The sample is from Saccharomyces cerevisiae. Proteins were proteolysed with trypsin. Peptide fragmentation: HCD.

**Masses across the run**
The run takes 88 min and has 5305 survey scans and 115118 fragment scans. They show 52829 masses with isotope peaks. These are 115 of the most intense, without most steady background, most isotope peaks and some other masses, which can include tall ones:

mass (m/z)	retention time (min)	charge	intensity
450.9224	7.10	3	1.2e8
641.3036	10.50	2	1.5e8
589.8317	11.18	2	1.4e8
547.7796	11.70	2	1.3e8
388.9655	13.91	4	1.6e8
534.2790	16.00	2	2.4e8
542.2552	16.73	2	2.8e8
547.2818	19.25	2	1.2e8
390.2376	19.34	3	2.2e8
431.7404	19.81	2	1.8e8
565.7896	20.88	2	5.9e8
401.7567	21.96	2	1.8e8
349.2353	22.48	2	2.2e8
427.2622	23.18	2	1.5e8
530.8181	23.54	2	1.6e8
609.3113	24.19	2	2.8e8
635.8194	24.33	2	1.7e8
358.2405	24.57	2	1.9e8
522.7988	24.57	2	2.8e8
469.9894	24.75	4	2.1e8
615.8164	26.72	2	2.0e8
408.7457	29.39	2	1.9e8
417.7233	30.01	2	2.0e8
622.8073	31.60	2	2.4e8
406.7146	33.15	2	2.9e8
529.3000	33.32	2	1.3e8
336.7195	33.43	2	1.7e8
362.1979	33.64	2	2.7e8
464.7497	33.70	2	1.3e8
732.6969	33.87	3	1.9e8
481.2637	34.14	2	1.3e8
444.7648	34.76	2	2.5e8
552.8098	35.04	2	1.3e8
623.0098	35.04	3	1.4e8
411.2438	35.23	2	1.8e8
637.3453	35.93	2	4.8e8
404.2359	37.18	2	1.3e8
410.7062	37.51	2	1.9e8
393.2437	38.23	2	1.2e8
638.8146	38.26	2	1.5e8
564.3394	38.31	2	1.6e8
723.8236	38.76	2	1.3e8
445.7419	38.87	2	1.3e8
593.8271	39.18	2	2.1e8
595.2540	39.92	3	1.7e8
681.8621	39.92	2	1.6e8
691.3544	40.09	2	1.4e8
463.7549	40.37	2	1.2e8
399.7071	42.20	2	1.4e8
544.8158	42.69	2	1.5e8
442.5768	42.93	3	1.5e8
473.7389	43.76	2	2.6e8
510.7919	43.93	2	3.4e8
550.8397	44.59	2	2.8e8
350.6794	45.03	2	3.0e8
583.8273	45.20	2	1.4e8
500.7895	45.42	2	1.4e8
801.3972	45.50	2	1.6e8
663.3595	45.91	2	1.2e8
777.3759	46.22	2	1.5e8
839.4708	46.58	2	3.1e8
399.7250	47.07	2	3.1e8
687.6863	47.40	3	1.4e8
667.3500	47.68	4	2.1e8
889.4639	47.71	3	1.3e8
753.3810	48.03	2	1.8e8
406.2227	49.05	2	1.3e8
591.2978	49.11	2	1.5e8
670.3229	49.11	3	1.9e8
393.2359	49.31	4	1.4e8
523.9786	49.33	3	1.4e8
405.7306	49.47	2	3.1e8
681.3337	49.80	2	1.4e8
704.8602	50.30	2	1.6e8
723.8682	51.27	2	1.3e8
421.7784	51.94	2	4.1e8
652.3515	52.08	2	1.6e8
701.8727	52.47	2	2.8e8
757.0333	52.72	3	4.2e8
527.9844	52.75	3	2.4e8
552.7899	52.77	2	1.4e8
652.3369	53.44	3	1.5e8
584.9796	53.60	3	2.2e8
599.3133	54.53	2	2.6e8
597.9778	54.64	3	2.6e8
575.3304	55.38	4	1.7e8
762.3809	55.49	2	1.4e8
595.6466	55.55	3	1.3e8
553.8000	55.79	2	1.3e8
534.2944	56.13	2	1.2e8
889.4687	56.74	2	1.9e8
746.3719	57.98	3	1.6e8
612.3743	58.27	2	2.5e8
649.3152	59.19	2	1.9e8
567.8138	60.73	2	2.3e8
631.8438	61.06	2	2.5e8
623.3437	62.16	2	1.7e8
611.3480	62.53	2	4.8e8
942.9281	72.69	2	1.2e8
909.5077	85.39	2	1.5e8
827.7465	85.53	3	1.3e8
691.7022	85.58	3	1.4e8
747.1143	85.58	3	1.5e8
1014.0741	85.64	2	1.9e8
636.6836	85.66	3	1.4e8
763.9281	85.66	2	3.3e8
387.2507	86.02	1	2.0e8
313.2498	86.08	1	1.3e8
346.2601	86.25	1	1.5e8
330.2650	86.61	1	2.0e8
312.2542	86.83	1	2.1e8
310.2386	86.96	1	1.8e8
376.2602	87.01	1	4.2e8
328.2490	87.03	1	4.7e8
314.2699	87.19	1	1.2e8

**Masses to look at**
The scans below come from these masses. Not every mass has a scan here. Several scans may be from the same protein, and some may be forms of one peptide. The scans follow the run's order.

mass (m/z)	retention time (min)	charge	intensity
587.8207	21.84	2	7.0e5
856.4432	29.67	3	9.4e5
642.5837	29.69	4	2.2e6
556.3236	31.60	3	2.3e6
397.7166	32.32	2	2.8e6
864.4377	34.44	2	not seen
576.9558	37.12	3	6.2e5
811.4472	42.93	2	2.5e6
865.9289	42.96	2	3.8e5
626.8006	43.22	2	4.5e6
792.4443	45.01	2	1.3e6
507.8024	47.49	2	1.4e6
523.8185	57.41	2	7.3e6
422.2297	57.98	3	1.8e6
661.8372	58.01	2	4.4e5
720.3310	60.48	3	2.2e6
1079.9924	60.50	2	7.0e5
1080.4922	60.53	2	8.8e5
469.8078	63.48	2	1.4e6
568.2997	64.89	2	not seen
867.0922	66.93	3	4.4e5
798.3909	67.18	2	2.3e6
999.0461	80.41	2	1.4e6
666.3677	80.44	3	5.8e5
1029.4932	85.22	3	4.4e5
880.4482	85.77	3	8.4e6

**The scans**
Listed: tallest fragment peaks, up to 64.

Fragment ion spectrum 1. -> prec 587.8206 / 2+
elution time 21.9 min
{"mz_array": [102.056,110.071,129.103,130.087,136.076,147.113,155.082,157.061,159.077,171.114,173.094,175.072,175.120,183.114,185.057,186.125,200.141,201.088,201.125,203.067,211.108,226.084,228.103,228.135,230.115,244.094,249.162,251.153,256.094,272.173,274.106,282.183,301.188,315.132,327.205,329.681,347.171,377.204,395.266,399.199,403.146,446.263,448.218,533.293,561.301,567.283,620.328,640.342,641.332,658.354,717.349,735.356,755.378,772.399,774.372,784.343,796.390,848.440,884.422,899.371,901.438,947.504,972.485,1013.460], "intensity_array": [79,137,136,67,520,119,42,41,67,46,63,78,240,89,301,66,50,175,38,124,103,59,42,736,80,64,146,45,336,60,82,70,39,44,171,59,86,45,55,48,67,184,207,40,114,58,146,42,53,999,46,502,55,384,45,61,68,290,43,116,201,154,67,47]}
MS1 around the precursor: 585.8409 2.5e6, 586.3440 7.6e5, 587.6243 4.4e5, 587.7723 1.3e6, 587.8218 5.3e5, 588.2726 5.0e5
Matched peaks: 147.113 (y1+); 446.263 (y4+); 533.293 (y5+); 620.328 (y6+); 735.356 (y7+); 848.440 (y8+); 947.504 (y9+); 228.135 (b2+); 327.205 (b3+); 129.103 (y1-H2O+); 130.087 (y1-NH3+); 717.349 (y7-H2O+); 211.108 (b2-NH3+); 200.141 (a2+)
Best candidate: LNVIN(+0.98)SSPTTK
P(correct): 99%

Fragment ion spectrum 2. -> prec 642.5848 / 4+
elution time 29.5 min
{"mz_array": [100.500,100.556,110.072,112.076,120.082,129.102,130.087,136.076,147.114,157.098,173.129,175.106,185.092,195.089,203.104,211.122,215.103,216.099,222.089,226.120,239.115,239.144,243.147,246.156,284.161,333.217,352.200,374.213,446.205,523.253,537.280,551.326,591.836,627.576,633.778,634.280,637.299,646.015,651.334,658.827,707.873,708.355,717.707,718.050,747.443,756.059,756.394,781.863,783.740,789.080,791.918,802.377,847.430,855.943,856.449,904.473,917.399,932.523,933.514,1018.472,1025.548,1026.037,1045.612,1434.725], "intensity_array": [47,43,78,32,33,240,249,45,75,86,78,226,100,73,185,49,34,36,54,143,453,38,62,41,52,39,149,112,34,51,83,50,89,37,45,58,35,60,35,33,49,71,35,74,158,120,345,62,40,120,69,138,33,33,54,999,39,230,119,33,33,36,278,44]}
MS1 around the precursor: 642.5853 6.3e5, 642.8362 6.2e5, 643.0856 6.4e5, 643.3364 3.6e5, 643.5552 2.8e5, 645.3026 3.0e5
Matched peaks: 246.156 (y2+); 374.213 (y4+); 651.334 (y12++); 707.873 (y13++); 756.394 (y14++); 791.918 (y15++); 855.943 (y16++); 904.473 (y17++); 646.015 (y18+++); 1025.548 (y19++); 717.707 (y20+++); 756.059 (y21+++); 789.080 (y22+++); 203.104 (b2+); 847.430 (y16-NH3++); 185.092 (b2-H2O+); 284.161 (b3-H2O+); 175.106 (a2+); 856.449 (prec+++)
Best candidate: TTVDTNKPQAPIILRDEEGDGAAR
P(correct): 99%

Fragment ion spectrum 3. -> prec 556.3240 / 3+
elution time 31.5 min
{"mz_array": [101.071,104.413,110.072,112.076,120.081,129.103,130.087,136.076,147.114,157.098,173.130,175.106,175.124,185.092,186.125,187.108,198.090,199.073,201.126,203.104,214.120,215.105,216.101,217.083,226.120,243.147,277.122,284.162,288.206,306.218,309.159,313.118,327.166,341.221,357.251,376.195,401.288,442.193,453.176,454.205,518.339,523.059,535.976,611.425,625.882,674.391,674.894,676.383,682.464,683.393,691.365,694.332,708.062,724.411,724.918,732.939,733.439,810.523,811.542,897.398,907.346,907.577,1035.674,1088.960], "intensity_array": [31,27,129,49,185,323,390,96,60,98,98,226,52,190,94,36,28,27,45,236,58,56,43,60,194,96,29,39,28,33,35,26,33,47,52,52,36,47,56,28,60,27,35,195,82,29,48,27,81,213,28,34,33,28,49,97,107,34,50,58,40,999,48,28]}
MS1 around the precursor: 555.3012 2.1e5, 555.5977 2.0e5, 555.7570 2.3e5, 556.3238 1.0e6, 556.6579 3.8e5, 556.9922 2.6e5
Matched peaks: 288.206 (y2+); 401.288 (y3+); 611.425 (y5+); 306.218 (y5++); 682.464 (y6+); 810.523 (y7+); 907.577 (y8+); 1035.674 (y9+); 518.339 (y9++); 625.882 (y11++); 683.393 (y12++); 732.939 (y13++); 203.104 (b2+); 674.391 (y12-H2O++); 674.894 (y12-NH3++); 724.411 (y13-NH3++); 185.092 (b2-H2O+); 284.162 (b3-H2O+); 175.106 (a2+); 173.130 (int. TV-CO); 187.108 (int. VD-CO); 198.090 (int. TN-H2O); 199.073 (int. DT-H2O); 201.126 (int. TV); 215.105 (int. VD); 216.101 (int. TN); 217.083 (int. DT); 226.120 (int. PQ); 243.147 (int. NK); 101.071 (Q immonium); 724.918 (y13-NH3++ 13C); 733.439 (y13++ 13C)
Best candidate: TTVDTNKPQAPIILR
P(correct): 99%

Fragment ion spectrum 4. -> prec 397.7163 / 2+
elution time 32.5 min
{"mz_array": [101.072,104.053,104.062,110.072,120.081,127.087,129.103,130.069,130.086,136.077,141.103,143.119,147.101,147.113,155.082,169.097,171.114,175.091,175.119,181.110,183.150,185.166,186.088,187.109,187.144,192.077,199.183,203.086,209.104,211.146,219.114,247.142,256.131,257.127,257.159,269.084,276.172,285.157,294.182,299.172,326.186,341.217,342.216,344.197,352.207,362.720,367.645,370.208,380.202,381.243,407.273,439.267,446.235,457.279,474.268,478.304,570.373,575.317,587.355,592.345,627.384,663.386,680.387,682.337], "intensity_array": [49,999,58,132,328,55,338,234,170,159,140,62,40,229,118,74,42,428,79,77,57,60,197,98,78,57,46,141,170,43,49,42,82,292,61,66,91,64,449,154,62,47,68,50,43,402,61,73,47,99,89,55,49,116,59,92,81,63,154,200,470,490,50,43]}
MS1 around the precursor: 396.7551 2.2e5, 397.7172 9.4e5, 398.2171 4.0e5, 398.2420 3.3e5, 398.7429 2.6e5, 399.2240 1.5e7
Matched peaks: 147.113 (y1+); 294.182 (y2+); 478.304 (y4+); 592.345 (y5+); 663.386 (y6+); 203.086 (b2+); 129.103 (y1-H2O+); 130.086 (y1-NH3+); 276.172 (y2-H2O+); 575.317 (y5-NH3+); 175.091 (a2+); 186.088 (int. AN); 257.127 (int. ANA); 299.172 (int. NAL); 370.208 (int. ANAL); 104.053 (M immonium); 120.081 (F immonium)
Best candidate: MANALFK
P(correct): 99%

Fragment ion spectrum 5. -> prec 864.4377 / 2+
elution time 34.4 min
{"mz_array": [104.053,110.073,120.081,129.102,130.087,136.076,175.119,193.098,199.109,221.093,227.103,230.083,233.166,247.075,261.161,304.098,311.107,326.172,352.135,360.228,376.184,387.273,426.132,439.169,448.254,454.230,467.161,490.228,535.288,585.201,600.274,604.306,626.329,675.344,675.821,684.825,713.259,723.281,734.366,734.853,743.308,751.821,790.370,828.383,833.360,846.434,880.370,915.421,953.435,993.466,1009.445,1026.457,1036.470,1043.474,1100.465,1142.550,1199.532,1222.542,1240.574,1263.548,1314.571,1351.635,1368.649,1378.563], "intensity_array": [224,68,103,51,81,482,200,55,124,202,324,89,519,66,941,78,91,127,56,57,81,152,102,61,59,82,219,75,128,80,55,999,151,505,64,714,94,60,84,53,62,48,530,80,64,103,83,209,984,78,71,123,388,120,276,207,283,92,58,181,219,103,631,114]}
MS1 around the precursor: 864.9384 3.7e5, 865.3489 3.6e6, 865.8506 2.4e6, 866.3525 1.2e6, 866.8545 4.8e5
Matched peaks: 376.184 (y3+); 626.329 (y5+); 828.383 (y7+); 915.421 (y8+); 1043.474 (y9+); 1142.550 (y10+); 1368.649 (y12+); 684.825 (y12++); 734.366 (y13++); 261.161 (b2+); 360.228 (b3+); 129.102 (y1-H2O+); 130.087 (y1-NH3+); 1026.457 (y9-NH3+); 1351.635 (y12-NH3+); 675.821 (y12-H2O++); 233.166 (a2+); 326.172 (int. VPE); 454.230 (int. PEVQ); 110.073 (H immonium); 120.081 (F immonium)
Best candidate: IFVPEVQSSDHINDK
P(correct): 99%

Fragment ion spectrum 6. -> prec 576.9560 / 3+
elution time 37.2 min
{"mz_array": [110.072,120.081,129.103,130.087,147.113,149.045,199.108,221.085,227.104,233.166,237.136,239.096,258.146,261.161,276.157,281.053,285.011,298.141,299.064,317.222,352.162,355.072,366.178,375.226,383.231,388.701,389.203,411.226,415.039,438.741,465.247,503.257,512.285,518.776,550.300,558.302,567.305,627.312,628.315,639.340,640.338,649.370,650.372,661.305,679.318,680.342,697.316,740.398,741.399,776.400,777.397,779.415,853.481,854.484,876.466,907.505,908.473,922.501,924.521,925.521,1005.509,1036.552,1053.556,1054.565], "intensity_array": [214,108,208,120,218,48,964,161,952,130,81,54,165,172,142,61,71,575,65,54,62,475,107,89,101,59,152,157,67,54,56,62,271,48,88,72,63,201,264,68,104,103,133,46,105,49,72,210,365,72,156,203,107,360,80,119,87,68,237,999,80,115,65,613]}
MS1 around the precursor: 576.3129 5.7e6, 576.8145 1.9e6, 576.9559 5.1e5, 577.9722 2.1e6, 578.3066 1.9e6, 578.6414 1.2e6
Matched peaks: none made
Best candidate: none found

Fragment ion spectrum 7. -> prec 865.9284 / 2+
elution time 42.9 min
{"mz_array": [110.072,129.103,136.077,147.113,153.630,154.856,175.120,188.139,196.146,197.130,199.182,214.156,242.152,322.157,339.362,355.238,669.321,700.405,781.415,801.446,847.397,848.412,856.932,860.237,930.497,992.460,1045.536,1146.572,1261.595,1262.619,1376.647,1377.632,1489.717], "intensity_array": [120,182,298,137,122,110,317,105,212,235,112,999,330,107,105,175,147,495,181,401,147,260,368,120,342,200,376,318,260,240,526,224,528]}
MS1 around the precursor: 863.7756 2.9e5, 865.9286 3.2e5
Matched peaks: 175.120 (y1+); 700.405 (y6+); 801.446 (y7+); 930.497 (y8+); 1045.536 (y9+); 1146.572 (y10+); 1261.595 (y11+); 1376.647 (y12+); 1489.717 (y13+); 242.152 (b2+); 355.238 (b3+); 669.321 (b6-NH3+); 214.156 (a2+); 856.932 (prec-H2O++)
Best candidate: QIIDDTDETPSELVR
P(correct): 99%

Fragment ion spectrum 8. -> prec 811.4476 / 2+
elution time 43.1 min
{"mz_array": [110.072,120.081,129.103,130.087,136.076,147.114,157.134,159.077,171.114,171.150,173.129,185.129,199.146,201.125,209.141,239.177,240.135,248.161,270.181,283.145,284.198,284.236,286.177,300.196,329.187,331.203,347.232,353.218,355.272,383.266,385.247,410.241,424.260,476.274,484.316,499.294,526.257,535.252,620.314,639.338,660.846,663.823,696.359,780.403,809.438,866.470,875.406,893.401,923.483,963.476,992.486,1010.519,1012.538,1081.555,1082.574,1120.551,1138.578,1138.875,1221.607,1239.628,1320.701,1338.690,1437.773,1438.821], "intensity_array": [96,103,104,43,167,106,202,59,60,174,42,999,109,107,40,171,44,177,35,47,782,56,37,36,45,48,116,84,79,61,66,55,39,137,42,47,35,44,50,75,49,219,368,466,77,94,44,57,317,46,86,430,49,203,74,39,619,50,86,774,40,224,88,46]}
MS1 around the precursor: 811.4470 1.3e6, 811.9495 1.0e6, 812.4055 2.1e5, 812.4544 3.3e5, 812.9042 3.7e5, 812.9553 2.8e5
Matched peaks: 147.114 (y1+); 248.161 (y2+); 347.232 (y3+); 476.274 (y4+); 639.338 (y5+); 696.359 (y6+); 809.438 (y7+); 866.470 (y8+); 923.483 (y9+); 1010.519 (y10+); 1081.555 (y11+); 1138.578 (y12+); 1239.628 (y13+); 620.314 (y13++); 1338.690 (y14+); 1437.773 (y15+); 185.129 (b2+); 284.198 (b3+); 383.266 (b4+); 484.316 (b5+); 129.103 (y1-H2O+); 130.087 (y1-NH3+); 1221.607 (y13-H2O+); 660.846 (y14-H2O++); 157.134 (a2+); 355.272 (a4+); 159.077 (int. TG); 171.114 (int. AV); 171.150 (int. VV-CO); 173.129 (int. VT-CO); 199.146 (int. VV); 201.125 (int. VT); 270.181 (int. AVV); 136.076 (Y immonium)
Best candidate: IAVVTGASGGIGYEVTK
P(correct): 99%

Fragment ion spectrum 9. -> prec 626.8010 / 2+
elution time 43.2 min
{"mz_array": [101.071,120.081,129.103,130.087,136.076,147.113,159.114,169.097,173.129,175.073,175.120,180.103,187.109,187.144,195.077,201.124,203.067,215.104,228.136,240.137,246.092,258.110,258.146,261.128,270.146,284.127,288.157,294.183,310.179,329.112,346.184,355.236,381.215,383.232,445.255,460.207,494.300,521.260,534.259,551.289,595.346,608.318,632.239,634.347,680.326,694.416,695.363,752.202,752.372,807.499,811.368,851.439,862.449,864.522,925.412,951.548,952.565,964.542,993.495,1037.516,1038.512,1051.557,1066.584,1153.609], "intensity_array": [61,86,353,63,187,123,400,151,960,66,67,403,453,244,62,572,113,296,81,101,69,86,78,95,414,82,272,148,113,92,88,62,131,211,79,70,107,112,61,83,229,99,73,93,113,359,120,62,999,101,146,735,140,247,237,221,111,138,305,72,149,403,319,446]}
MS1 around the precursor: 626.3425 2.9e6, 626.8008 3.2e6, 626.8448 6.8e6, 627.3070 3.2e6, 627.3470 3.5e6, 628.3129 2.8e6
Matched peaks: 294.183 (y2+); 551.289 (y4+); 680.326 (y5+); 811.368 (y6+); 925.412 (y7+); 1038.512 (y8+); 215.104 (b2+); 534.259 (y4-NH3+); 310.179 (b3-H2O+); 187.109 (a2+); 101.071 (Q immonium); 120.081 (F immonium)
Best candidate: VDINMEQEKF
P(correct): 90%

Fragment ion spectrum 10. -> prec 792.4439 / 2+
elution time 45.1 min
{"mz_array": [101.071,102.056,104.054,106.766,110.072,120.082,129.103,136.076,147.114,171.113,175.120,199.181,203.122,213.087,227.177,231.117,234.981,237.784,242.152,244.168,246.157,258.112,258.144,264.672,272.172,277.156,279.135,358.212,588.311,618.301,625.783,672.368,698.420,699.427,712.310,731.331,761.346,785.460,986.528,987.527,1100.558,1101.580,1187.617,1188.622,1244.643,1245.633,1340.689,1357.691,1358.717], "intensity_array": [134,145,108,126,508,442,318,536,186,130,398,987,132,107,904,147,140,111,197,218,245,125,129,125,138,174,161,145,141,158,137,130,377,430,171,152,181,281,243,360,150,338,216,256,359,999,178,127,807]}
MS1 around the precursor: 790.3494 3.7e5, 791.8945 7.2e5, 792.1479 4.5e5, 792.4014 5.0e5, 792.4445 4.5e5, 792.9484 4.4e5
Matched peaks: 175.120 (y1+); 246.157 (y2+); 698.420 (y6+); 785.460 (y7+); 986.528 (y9+); 1100.558 (y10+); 1187.617 (y11+); 1244.643 (y12+); 1357.691 (y13+); 227.177 (b2+); 1340.689 (y13-NH3+); 199.181 (a2+); 102.056 (E immonium); 1188.622 (y11+ 13C)
Best candidate: IILGSNSNSPELIAR
P(correct): 99%

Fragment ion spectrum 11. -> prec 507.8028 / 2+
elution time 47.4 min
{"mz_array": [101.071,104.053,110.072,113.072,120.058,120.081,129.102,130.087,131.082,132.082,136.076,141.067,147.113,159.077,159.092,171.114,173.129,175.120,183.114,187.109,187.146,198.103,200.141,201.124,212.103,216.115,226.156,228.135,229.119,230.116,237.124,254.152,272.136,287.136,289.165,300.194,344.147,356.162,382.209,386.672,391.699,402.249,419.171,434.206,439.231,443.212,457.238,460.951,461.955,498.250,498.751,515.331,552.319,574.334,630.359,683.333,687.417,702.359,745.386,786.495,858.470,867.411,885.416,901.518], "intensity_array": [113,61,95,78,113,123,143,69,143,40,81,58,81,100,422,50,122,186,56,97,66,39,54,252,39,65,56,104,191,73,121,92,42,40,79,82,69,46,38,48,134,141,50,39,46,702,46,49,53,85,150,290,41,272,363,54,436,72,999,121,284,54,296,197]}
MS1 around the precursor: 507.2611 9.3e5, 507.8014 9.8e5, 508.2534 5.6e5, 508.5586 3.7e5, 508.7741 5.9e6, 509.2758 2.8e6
Matched peaks: 147.113 (y1+); 786.495 (y7+); 901.518 (y8+); 229.119 (b2+); 129.102 (y1-H2O+); 130.087 (y1-NH3+); 552.319 (b5-H2O+); 201.124 (a2+)
Best candidate: LDKVNNALK
P(correct): 40%
Likely also present: GTIDDLLNR [z=2] - 159.077 (b2+); 175.120 (y1+); 289.165 (y2+); 402.249 (y3+); 515.331 (y4+); 630.359 (y5+); 745.386 (y6+); 858.470 (y7+)

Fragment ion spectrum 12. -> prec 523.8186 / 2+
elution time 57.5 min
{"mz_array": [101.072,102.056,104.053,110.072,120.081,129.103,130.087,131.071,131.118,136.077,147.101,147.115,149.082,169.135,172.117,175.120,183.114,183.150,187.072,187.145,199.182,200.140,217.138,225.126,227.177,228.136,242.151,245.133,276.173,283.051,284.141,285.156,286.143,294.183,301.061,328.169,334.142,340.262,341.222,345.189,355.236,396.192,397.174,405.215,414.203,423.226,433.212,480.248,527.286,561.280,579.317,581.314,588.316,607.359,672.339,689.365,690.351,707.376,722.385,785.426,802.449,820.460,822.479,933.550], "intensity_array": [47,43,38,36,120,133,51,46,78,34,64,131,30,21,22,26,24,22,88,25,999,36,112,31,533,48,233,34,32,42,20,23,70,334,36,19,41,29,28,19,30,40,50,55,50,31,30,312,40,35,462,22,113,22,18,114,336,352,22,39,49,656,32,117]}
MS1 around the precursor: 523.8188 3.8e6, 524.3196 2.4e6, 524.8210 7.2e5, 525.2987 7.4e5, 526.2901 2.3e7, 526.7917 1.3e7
Matched peaks: 147.115 (y1+); 294.183 (y2+); 423.226 (y3+); 480.248 (y4+); 579.317 (y5+); 707.376 (y6+); 820.460 (y7+); 933.550 (y8+); 227.177 (b2+); 340.262 (b3+); 129.103 (y1-H2O+); 130.087 (y1-NH3+); 276.173 (y2-H2O+); 405.215 (y3-H2O+); 689.365 (y6-H2O+); 690.351 (y6-NH3+); 345.189 (y6-H2O++); 802.449 (y7-H2O+); 199.182 (a2+); 187.072 (int. GE); 200.140 (int. QV-CO); 228.136 (int. QV); 242.151 (int. IQ); 285.156 (int. QVG); 286.143 (int. VGE); 334.142 (int. GEF); 341.222 (int. IQV); 355.236 (int. LIQ); 414.203 (int. QVGE); 433.212 (int. VGEF); 101.072 (Q immonium); 102.056 (E immonium); 120.081 (F immonium)
Best candidate: LLIQVGEFK
P(correct): 99%

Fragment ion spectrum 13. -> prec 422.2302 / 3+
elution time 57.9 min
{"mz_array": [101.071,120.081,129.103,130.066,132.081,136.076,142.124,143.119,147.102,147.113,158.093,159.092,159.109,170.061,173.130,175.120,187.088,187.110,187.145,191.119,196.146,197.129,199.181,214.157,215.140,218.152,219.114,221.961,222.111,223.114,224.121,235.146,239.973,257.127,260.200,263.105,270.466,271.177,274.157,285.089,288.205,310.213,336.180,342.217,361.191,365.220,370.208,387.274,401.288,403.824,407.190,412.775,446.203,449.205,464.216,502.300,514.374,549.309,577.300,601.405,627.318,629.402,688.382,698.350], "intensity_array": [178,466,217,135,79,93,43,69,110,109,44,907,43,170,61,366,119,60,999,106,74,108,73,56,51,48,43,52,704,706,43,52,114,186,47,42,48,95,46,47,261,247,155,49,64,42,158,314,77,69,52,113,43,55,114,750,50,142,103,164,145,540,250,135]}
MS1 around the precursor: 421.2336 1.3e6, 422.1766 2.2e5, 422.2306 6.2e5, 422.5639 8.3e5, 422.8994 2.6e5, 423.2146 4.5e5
Matched peaks: 175.120 (y1+); 288.205 (y2+); 387.274 (y3+); 502.300 (y4+); 688.382 (y5+); 407.190 (b3+); 464.216 (b4+); 577.300 (b5+); 158.093 (y1-NH3+); 271.177 (y2-NH3+); 336.180 (y5-NH3++); 274.157 (b2-H2O+); 446.203 (b4-H2O+); 549.309 (a5+); 449.205 (int. YN(+0.98)GI); 136.076 (Y immonium); 159.092 (W immonium)
Best candidate: KYN(+0.98)GIWDVIR
P(correct): 98%

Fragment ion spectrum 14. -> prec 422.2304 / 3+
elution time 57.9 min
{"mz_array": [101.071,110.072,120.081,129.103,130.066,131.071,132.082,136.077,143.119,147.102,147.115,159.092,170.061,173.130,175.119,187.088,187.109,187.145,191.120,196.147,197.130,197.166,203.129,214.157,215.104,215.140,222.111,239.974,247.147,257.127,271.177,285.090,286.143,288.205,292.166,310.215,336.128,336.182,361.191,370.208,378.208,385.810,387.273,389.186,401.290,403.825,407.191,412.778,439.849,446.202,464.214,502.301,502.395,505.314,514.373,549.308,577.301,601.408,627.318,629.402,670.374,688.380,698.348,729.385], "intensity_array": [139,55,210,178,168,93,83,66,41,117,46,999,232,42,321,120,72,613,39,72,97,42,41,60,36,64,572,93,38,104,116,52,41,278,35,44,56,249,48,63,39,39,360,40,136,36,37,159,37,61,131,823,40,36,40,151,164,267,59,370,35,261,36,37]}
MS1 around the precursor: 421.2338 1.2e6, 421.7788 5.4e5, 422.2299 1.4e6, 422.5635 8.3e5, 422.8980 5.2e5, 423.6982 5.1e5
Same precursor as scan 13 and at about the same time. Shared peaks include that scan's b3+, b4+, b5+, y1+, y2+, y3+, y4+ and y5+.
Matched peaks: 175.119 (y1+); 288.205 (y2+); 387.273 (y3+); 502.301 (y4+); 688.380 (y5+); 292.166 (b2+); 407.191 (b3+); 464.214 (b4+); 577.301 (b5+); 271.177 (y2-NH3+); 670.374 (y5-H2O+); 336.182 (y5-NH3++); 389.186 (b3-H2O+); 446.202 (b4-H2O+); 549.308 (a5+); 187.109 (int. DV-CO); 215.104 (int. DV); 286.143 (int. N(+0.98)GI); 136.077 (Y immonium); 159.092 (W immonium)
Best candidate: KYN(+0.98)GIWDVIR
P(correct): 98%

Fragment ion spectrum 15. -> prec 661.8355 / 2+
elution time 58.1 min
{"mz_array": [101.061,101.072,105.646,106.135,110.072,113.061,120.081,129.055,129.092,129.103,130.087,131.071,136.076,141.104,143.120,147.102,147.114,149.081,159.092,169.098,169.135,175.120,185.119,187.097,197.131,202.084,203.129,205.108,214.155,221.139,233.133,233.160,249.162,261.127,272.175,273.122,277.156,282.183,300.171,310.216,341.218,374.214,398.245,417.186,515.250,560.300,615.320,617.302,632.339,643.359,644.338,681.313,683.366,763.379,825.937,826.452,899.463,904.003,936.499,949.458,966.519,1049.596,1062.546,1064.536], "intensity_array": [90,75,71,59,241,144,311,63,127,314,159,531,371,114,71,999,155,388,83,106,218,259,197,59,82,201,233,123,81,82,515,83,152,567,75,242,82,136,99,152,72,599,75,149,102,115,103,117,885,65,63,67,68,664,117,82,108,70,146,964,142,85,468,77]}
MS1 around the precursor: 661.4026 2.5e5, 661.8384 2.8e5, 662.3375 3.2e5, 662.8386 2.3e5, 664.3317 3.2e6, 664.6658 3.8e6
Matched peaks: 175.120 (y1+); 632.339 (y6+); 763.379 (y7+); 949.458 (y8+); 1062.546 (y9+); 261.127 (b2+); 374.214 (b3+); 560.300 (b4+); 615.320 (y6-NH3+); 197.131 (b2-CH4SO+); 310.216 (b3-CH4SO+); 233.133 (a2+); 417.186 (int. MPST); 159.092 (W immonium)
Best candidate: M(+15.99)LLWMPSTTAR
P(correct): 99%

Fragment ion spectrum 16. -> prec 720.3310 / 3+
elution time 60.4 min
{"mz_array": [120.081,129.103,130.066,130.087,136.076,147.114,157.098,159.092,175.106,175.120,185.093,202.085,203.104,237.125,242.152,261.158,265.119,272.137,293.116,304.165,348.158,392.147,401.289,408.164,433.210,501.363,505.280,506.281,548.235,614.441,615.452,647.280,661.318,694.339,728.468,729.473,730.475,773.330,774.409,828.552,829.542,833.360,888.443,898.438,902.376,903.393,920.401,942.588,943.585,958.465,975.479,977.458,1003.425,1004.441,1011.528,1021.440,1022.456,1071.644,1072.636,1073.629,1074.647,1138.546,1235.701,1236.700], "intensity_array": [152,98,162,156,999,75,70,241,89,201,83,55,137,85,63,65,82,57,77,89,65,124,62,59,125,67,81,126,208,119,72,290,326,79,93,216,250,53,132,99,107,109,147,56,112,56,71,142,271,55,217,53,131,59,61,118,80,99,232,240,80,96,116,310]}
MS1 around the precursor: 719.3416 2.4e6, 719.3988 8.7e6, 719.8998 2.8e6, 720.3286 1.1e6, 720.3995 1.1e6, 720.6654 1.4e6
Matched peaks: 175.120 (y1+); 304.165 (y2+); 433.210 (y3+); 548.235 (y4+); 661.318 (y5+); 774.409 (y6+); 888.443 (y7+); 975.479 (y8+); 1138.546 (y9+); 272.137 (b2+); 647.280 (b5+); 833.360 (b6+); 920.401 (b7+); 1021.440 (b8+); 958.465 (y8-NH3+); 902.376 (b7-H2O+); 1003.425 (b8-H2O+); 202.085 (int. SN); 237.125 (int. TY-CO); 265.119 (int. TY); 136.076 (Y immonium); 159.092 (W immonium)
Best candidate: RDPYDWSTYSNLIDEER
P(correct): 99%

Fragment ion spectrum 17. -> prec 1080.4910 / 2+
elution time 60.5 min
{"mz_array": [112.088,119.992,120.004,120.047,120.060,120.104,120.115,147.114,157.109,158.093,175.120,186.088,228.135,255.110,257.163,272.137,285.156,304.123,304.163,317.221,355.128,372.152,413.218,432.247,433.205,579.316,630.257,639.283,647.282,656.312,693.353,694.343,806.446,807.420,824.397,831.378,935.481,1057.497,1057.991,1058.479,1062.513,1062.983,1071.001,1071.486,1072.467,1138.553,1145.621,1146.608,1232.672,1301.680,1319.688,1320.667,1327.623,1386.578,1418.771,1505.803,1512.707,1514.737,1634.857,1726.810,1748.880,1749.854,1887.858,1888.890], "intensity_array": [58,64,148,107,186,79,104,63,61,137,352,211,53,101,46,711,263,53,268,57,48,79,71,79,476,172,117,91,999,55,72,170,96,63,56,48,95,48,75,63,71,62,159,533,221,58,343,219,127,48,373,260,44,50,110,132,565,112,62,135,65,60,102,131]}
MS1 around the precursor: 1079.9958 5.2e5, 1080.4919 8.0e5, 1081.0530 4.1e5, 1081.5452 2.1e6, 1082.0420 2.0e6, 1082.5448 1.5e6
Matched peaks: 175.120 (y1+); 304.163 (y2+); 433.205 (y3+); 1138.553 (y9+); 1512.707 (y12+); 1887.858 (y15+); 272.137 (b2+); 647.282 (b5+); 157.109 (y1-H2O+); 158.093 (y1-NH3+); 255.110 (b2-NH3+); 630.257 (b5-NH3+); 1071.486 (prec-NH3++); 228.135 (int. NL); 112.088 (R-NH3 immonium)
Best candidate: RDPYDWSTYSNLIDEER isolated at M+1
P(correct): 90%

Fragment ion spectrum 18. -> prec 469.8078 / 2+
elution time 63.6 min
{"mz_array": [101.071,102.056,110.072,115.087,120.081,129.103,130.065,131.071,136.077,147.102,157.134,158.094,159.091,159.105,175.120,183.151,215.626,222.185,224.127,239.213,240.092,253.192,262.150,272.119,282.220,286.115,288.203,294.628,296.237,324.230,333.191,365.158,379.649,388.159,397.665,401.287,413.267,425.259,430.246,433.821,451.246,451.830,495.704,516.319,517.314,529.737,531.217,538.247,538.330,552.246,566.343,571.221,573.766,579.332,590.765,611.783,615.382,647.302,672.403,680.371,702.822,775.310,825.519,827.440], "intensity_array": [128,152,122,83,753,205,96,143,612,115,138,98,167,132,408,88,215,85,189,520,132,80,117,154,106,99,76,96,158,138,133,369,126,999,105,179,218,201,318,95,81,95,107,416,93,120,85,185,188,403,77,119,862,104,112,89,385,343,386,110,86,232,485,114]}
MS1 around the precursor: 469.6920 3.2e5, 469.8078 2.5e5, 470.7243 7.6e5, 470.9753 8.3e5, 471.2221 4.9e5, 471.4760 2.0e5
Matched peaks: 175.120 (y1+); 288.203 (y2+); 401.287 (y3+); 516.319 (y4+); 615.382 (y5+); 825.519 (y7+); 413.267 (y7++); 324.230 (b3+); 538.330 (b5+); 158.094 (y1-NH3+); 296.237 (a3+)
Best candidate: LLPVDLIR
P(correct): 98%

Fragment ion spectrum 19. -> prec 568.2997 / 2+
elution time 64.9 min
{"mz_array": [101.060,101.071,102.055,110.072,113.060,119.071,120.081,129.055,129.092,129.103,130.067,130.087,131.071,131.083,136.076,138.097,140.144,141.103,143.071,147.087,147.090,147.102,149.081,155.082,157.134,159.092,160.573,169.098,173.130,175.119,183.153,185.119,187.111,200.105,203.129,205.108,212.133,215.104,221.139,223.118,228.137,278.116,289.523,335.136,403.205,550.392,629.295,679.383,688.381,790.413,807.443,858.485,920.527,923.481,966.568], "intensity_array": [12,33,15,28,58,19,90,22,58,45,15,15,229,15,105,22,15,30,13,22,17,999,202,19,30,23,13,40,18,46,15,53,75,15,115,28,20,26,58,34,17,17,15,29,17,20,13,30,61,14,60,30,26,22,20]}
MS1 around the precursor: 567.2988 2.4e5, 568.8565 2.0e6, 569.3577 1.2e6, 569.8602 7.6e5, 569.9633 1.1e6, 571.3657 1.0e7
Relative to scan 13, the neutral mass is about 129.08 Da lighter. Recurring here: scan 13's y1+ and y5+. Moved by the same mass: that scan's b4+ to 335.136 (b3+ here).
Matched peaks: 175.119 (y1+); 688.381 (y5+); 858.485 (y7+); 278.116 (b2+); 335.136 (b3+); 136.076 (Y immonium); 159.092 (W immonium)
Best candidate: YNGIWDVIR
P(correct): 90%

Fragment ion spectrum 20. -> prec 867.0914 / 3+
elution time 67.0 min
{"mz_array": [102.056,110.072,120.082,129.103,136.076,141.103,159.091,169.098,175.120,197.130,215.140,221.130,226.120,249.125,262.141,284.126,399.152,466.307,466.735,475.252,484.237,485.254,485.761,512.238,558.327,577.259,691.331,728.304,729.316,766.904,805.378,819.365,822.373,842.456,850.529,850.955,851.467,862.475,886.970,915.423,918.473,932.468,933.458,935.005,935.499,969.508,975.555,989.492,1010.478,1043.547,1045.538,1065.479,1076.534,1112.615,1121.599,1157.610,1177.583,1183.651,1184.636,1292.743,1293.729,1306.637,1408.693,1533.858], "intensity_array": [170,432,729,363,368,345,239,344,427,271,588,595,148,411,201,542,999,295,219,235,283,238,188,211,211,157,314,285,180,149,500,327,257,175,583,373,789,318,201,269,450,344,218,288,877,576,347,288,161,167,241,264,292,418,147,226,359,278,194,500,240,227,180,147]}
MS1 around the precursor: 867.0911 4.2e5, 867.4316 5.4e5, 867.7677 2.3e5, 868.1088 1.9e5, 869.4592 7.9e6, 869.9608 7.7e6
Matched peaks: 262.141 (y2+); 475.252 (y4+); 691.331 (y6+); 805.378 (y7+); 918.473 (y8+); 989.492 (y9+); 1076.534 (y10+); 1177.583 (y11+); 1306.637 (y12+); 249.125 (b2+); 577.259 (b5+); 819.365 (b7+); 932.468 (b8+); 1045.538 (b9+); 129.103 (y1-H2O+); 915.423 (b8-NH3+); 221.130 (a2+); 102.056 (E immonium); 120.082 (F immonium)
Best candidate: TFAQENQLLFTETSALNSENVDK
P(correct): 99%

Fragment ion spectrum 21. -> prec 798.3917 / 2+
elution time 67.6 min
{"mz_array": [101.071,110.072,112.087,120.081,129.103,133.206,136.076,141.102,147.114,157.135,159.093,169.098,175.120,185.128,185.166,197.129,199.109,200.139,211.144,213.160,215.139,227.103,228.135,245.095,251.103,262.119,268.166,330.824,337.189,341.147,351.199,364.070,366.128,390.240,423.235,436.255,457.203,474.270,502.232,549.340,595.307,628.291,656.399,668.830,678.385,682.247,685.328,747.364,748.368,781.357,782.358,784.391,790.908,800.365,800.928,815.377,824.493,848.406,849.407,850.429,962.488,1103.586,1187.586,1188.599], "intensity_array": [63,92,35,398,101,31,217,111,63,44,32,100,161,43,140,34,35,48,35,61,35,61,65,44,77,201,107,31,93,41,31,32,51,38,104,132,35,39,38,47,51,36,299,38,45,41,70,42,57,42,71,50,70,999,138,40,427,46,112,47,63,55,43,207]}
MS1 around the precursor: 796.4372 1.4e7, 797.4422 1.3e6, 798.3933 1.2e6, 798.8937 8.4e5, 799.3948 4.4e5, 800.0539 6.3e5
Matched peaks: 175.120 (y1+); 474.270 (y4+); 747.364 (y7+); 848.406 (y8+); 1187.586 (y11+); 262.119 (b2+); 748.368 (b6+); 849.407 (b7+); 245.095 (b2-NH3+); 112.087 (R-NH3 immonium); 120.081 (F immonium)
Best candidate: FNFPELTASDLADR
P(correct): 90%

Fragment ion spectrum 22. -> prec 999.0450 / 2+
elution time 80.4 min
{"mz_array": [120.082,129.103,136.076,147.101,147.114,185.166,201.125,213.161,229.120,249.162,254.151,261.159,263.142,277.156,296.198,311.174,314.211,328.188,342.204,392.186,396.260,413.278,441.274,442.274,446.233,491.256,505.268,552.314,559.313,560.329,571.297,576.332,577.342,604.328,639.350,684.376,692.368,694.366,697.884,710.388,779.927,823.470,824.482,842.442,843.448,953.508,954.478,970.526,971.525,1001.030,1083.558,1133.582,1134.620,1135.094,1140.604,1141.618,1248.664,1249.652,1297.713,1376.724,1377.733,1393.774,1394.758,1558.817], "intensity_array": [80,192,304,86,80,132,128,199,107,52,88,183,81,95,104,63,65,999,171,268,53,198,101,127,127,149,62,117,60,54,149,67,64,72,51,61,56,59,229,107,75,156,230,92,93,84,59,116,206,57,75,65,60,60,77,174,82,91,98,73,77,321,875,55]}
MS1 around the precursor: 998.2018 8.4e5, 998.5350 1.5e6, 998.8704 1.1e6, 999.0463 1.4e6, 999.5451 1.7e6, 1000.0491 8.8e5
Matched peaks: 147.114 (y1+); 261.159 (y2+); 571.297 (y4+); 684.376 (y5+); 842.442 (y7+); 1140.604 (y10+); 1393.774 (y13+); 213.161 (b2+); 328.188 (b3+); 441.274 (b4+); 604.328 (b5+); 129.103 (y1-H2O+); 1376.724 (y13-NH3+); 185.166 (a2+); 413.278 (a4+); 254.151 (int. PGV); 311.174 (int. PGVG); 342.204 (int. LDL); 392.186 (int. DLY); 505.268 (int. LDLY); 120.082 (F immonium); 136.076 (Y immonium); 843.448 (y7+ 13C); 1377.733 (y13-NH3+ 13C)
Best candidate: VLDLYPGVGIQSAIFYNK
P(correct): 99%

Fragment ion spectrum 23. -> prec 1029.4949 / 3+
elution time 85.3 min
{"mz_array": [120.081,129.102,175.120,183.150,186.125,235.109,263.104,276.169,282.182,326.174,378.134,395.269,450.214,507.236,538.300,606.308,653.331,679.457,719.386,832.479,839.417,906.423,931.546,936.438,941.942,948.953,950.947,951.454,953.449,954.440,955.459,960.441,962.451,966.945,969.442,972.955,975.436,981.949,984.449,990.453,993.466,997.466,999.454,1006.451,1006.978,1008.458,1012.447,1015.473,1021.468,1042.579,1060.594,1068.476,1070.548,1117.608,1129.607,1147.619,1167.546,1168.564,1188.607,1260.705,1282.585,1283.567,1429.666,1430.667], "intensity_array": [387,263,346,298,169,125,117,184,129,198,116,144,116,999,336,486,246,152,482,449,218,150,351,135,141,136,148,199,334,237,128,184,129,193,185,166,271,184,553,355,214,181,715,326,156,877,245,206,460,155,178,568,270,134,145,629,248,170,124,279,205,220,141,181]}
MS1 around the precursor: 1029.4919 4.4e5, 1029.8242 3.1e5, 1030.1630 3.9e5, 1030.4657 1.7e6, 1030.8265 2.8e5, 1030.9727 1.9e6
Matched peaks: 175.120 (y1+); 276.169 (y2+); 538.300 (y4+); 653.331 (y5+); 839.417 (y6+); 953.449 (y7+); 1068.476 (y8+); 1167.546 (y9+); 1282.585 (y10+); 1429.666 (y11+); 186.125 (b2+); 679.457 (b7+); 1070.548 (b10+); 960.441 (b17++); 936.438 (y7-NH3+); 282.182 (b6-NH3++); 951.454 (b17-H2O++); 326.174 (int. DPI); 378.134 (int. DFD); 395.269 (int. PIAL); 120.081 (F immonium); 1430.667 (y11+ 13C)
Best candidate: GKPIALVEM(+15.99)DPIDFDFDVDNWDYVTR
P(correct): 99%

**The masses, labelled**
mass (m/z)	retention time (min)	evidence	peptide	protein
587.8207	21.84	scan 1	LNVIN(+0.98)SSPTTK	UGO1
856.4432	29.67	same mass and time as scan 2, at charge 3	TTVDTNKPQAPIILRDEEGDGAAR	UGO1
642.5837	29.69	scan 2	TTVDTNKPQAPIILRDEEGDGAAR	UGO1
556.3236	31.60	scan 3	TTVDTNKPQAPIILR	UGO1
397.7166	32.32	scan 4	MANALFK	UGO1
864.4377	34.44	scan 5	IFVPEVQSSDHINDK	MTF1
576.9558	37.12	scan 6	unassigned	-
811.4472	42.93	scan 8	IAVVTGASGGIGYEVTK	AYR1
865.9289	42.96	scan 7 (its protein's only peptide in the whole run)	QIIDDTDETPSELVR	HMI1 (rests on one peptide)
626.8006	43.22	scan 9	VDINMEQEKF	UGO1
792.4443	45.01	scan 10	IILGSNSNSPELIAR	RRG9
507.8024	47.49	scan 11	LDKVNNALK (only a guess)	AYR1, if the peptide is right
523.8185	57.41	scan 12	LLIQVGEFK	UGO1
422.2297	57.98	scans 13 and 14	KYN(+0.98)GIWDVIR	UGO1
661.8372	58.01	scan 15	M(+15.99)LLWMPSTTAR	MTF1
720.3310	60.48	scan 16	RDPYDWSTYSNLIDEER	MTF1
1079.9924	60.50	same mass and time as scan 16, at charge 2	RDPYDWSTYSNLIDEER	MTF1
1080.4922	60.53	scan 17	RDPYDWSTYSNLIDEER isolated at M+1	MTF1
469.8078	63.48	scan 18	LLPVDLIR	UGO1
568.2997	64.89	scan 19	YNGIWDVIR	UGO1
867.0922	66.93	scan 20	TFAQENQLLFTETSALNSENVDK	YPT31
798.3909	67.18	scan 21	FNFPELTASDLADR	RRG9
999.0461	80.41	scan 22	VLDLYPGVGIQSAIFYNK	MTF1
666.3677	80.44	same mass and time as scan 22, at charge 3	VLDLYPGVGIQSAIFYNK	MTF1
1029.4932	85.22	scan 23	GKPIALVEM(+15.99)DPIDFDFDVDNWDYVTR	MTF1
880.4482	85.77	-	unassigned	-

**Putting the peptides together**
- Scans 1, 2, 3, 4, 9, 12, 13, 14, 18 and 19: 9 peptides of Mitochondrial fusion and transport protein UGO1 (UGO1, Q03327). These scans cover residues 50-60, 62-68, 138-146, 150-173, 308-315, 451-460 and 493-502 of its 502 residues.
- Scans 5, 15, 16, 17, 22 and 23: 5 peptides of Mitochondrial transcription factor 1 (MTF1, P14908). These scans cover residues 50-67, 100-131, 168-178 and 239-264 of its 341 residues.
- Scans 10 and 21: 2 peptides of Required for respiratory growth protein 9, mitochondrial (RRG9, P40156). These scans cover residues 94-107 and 167-181 of its 214 residues.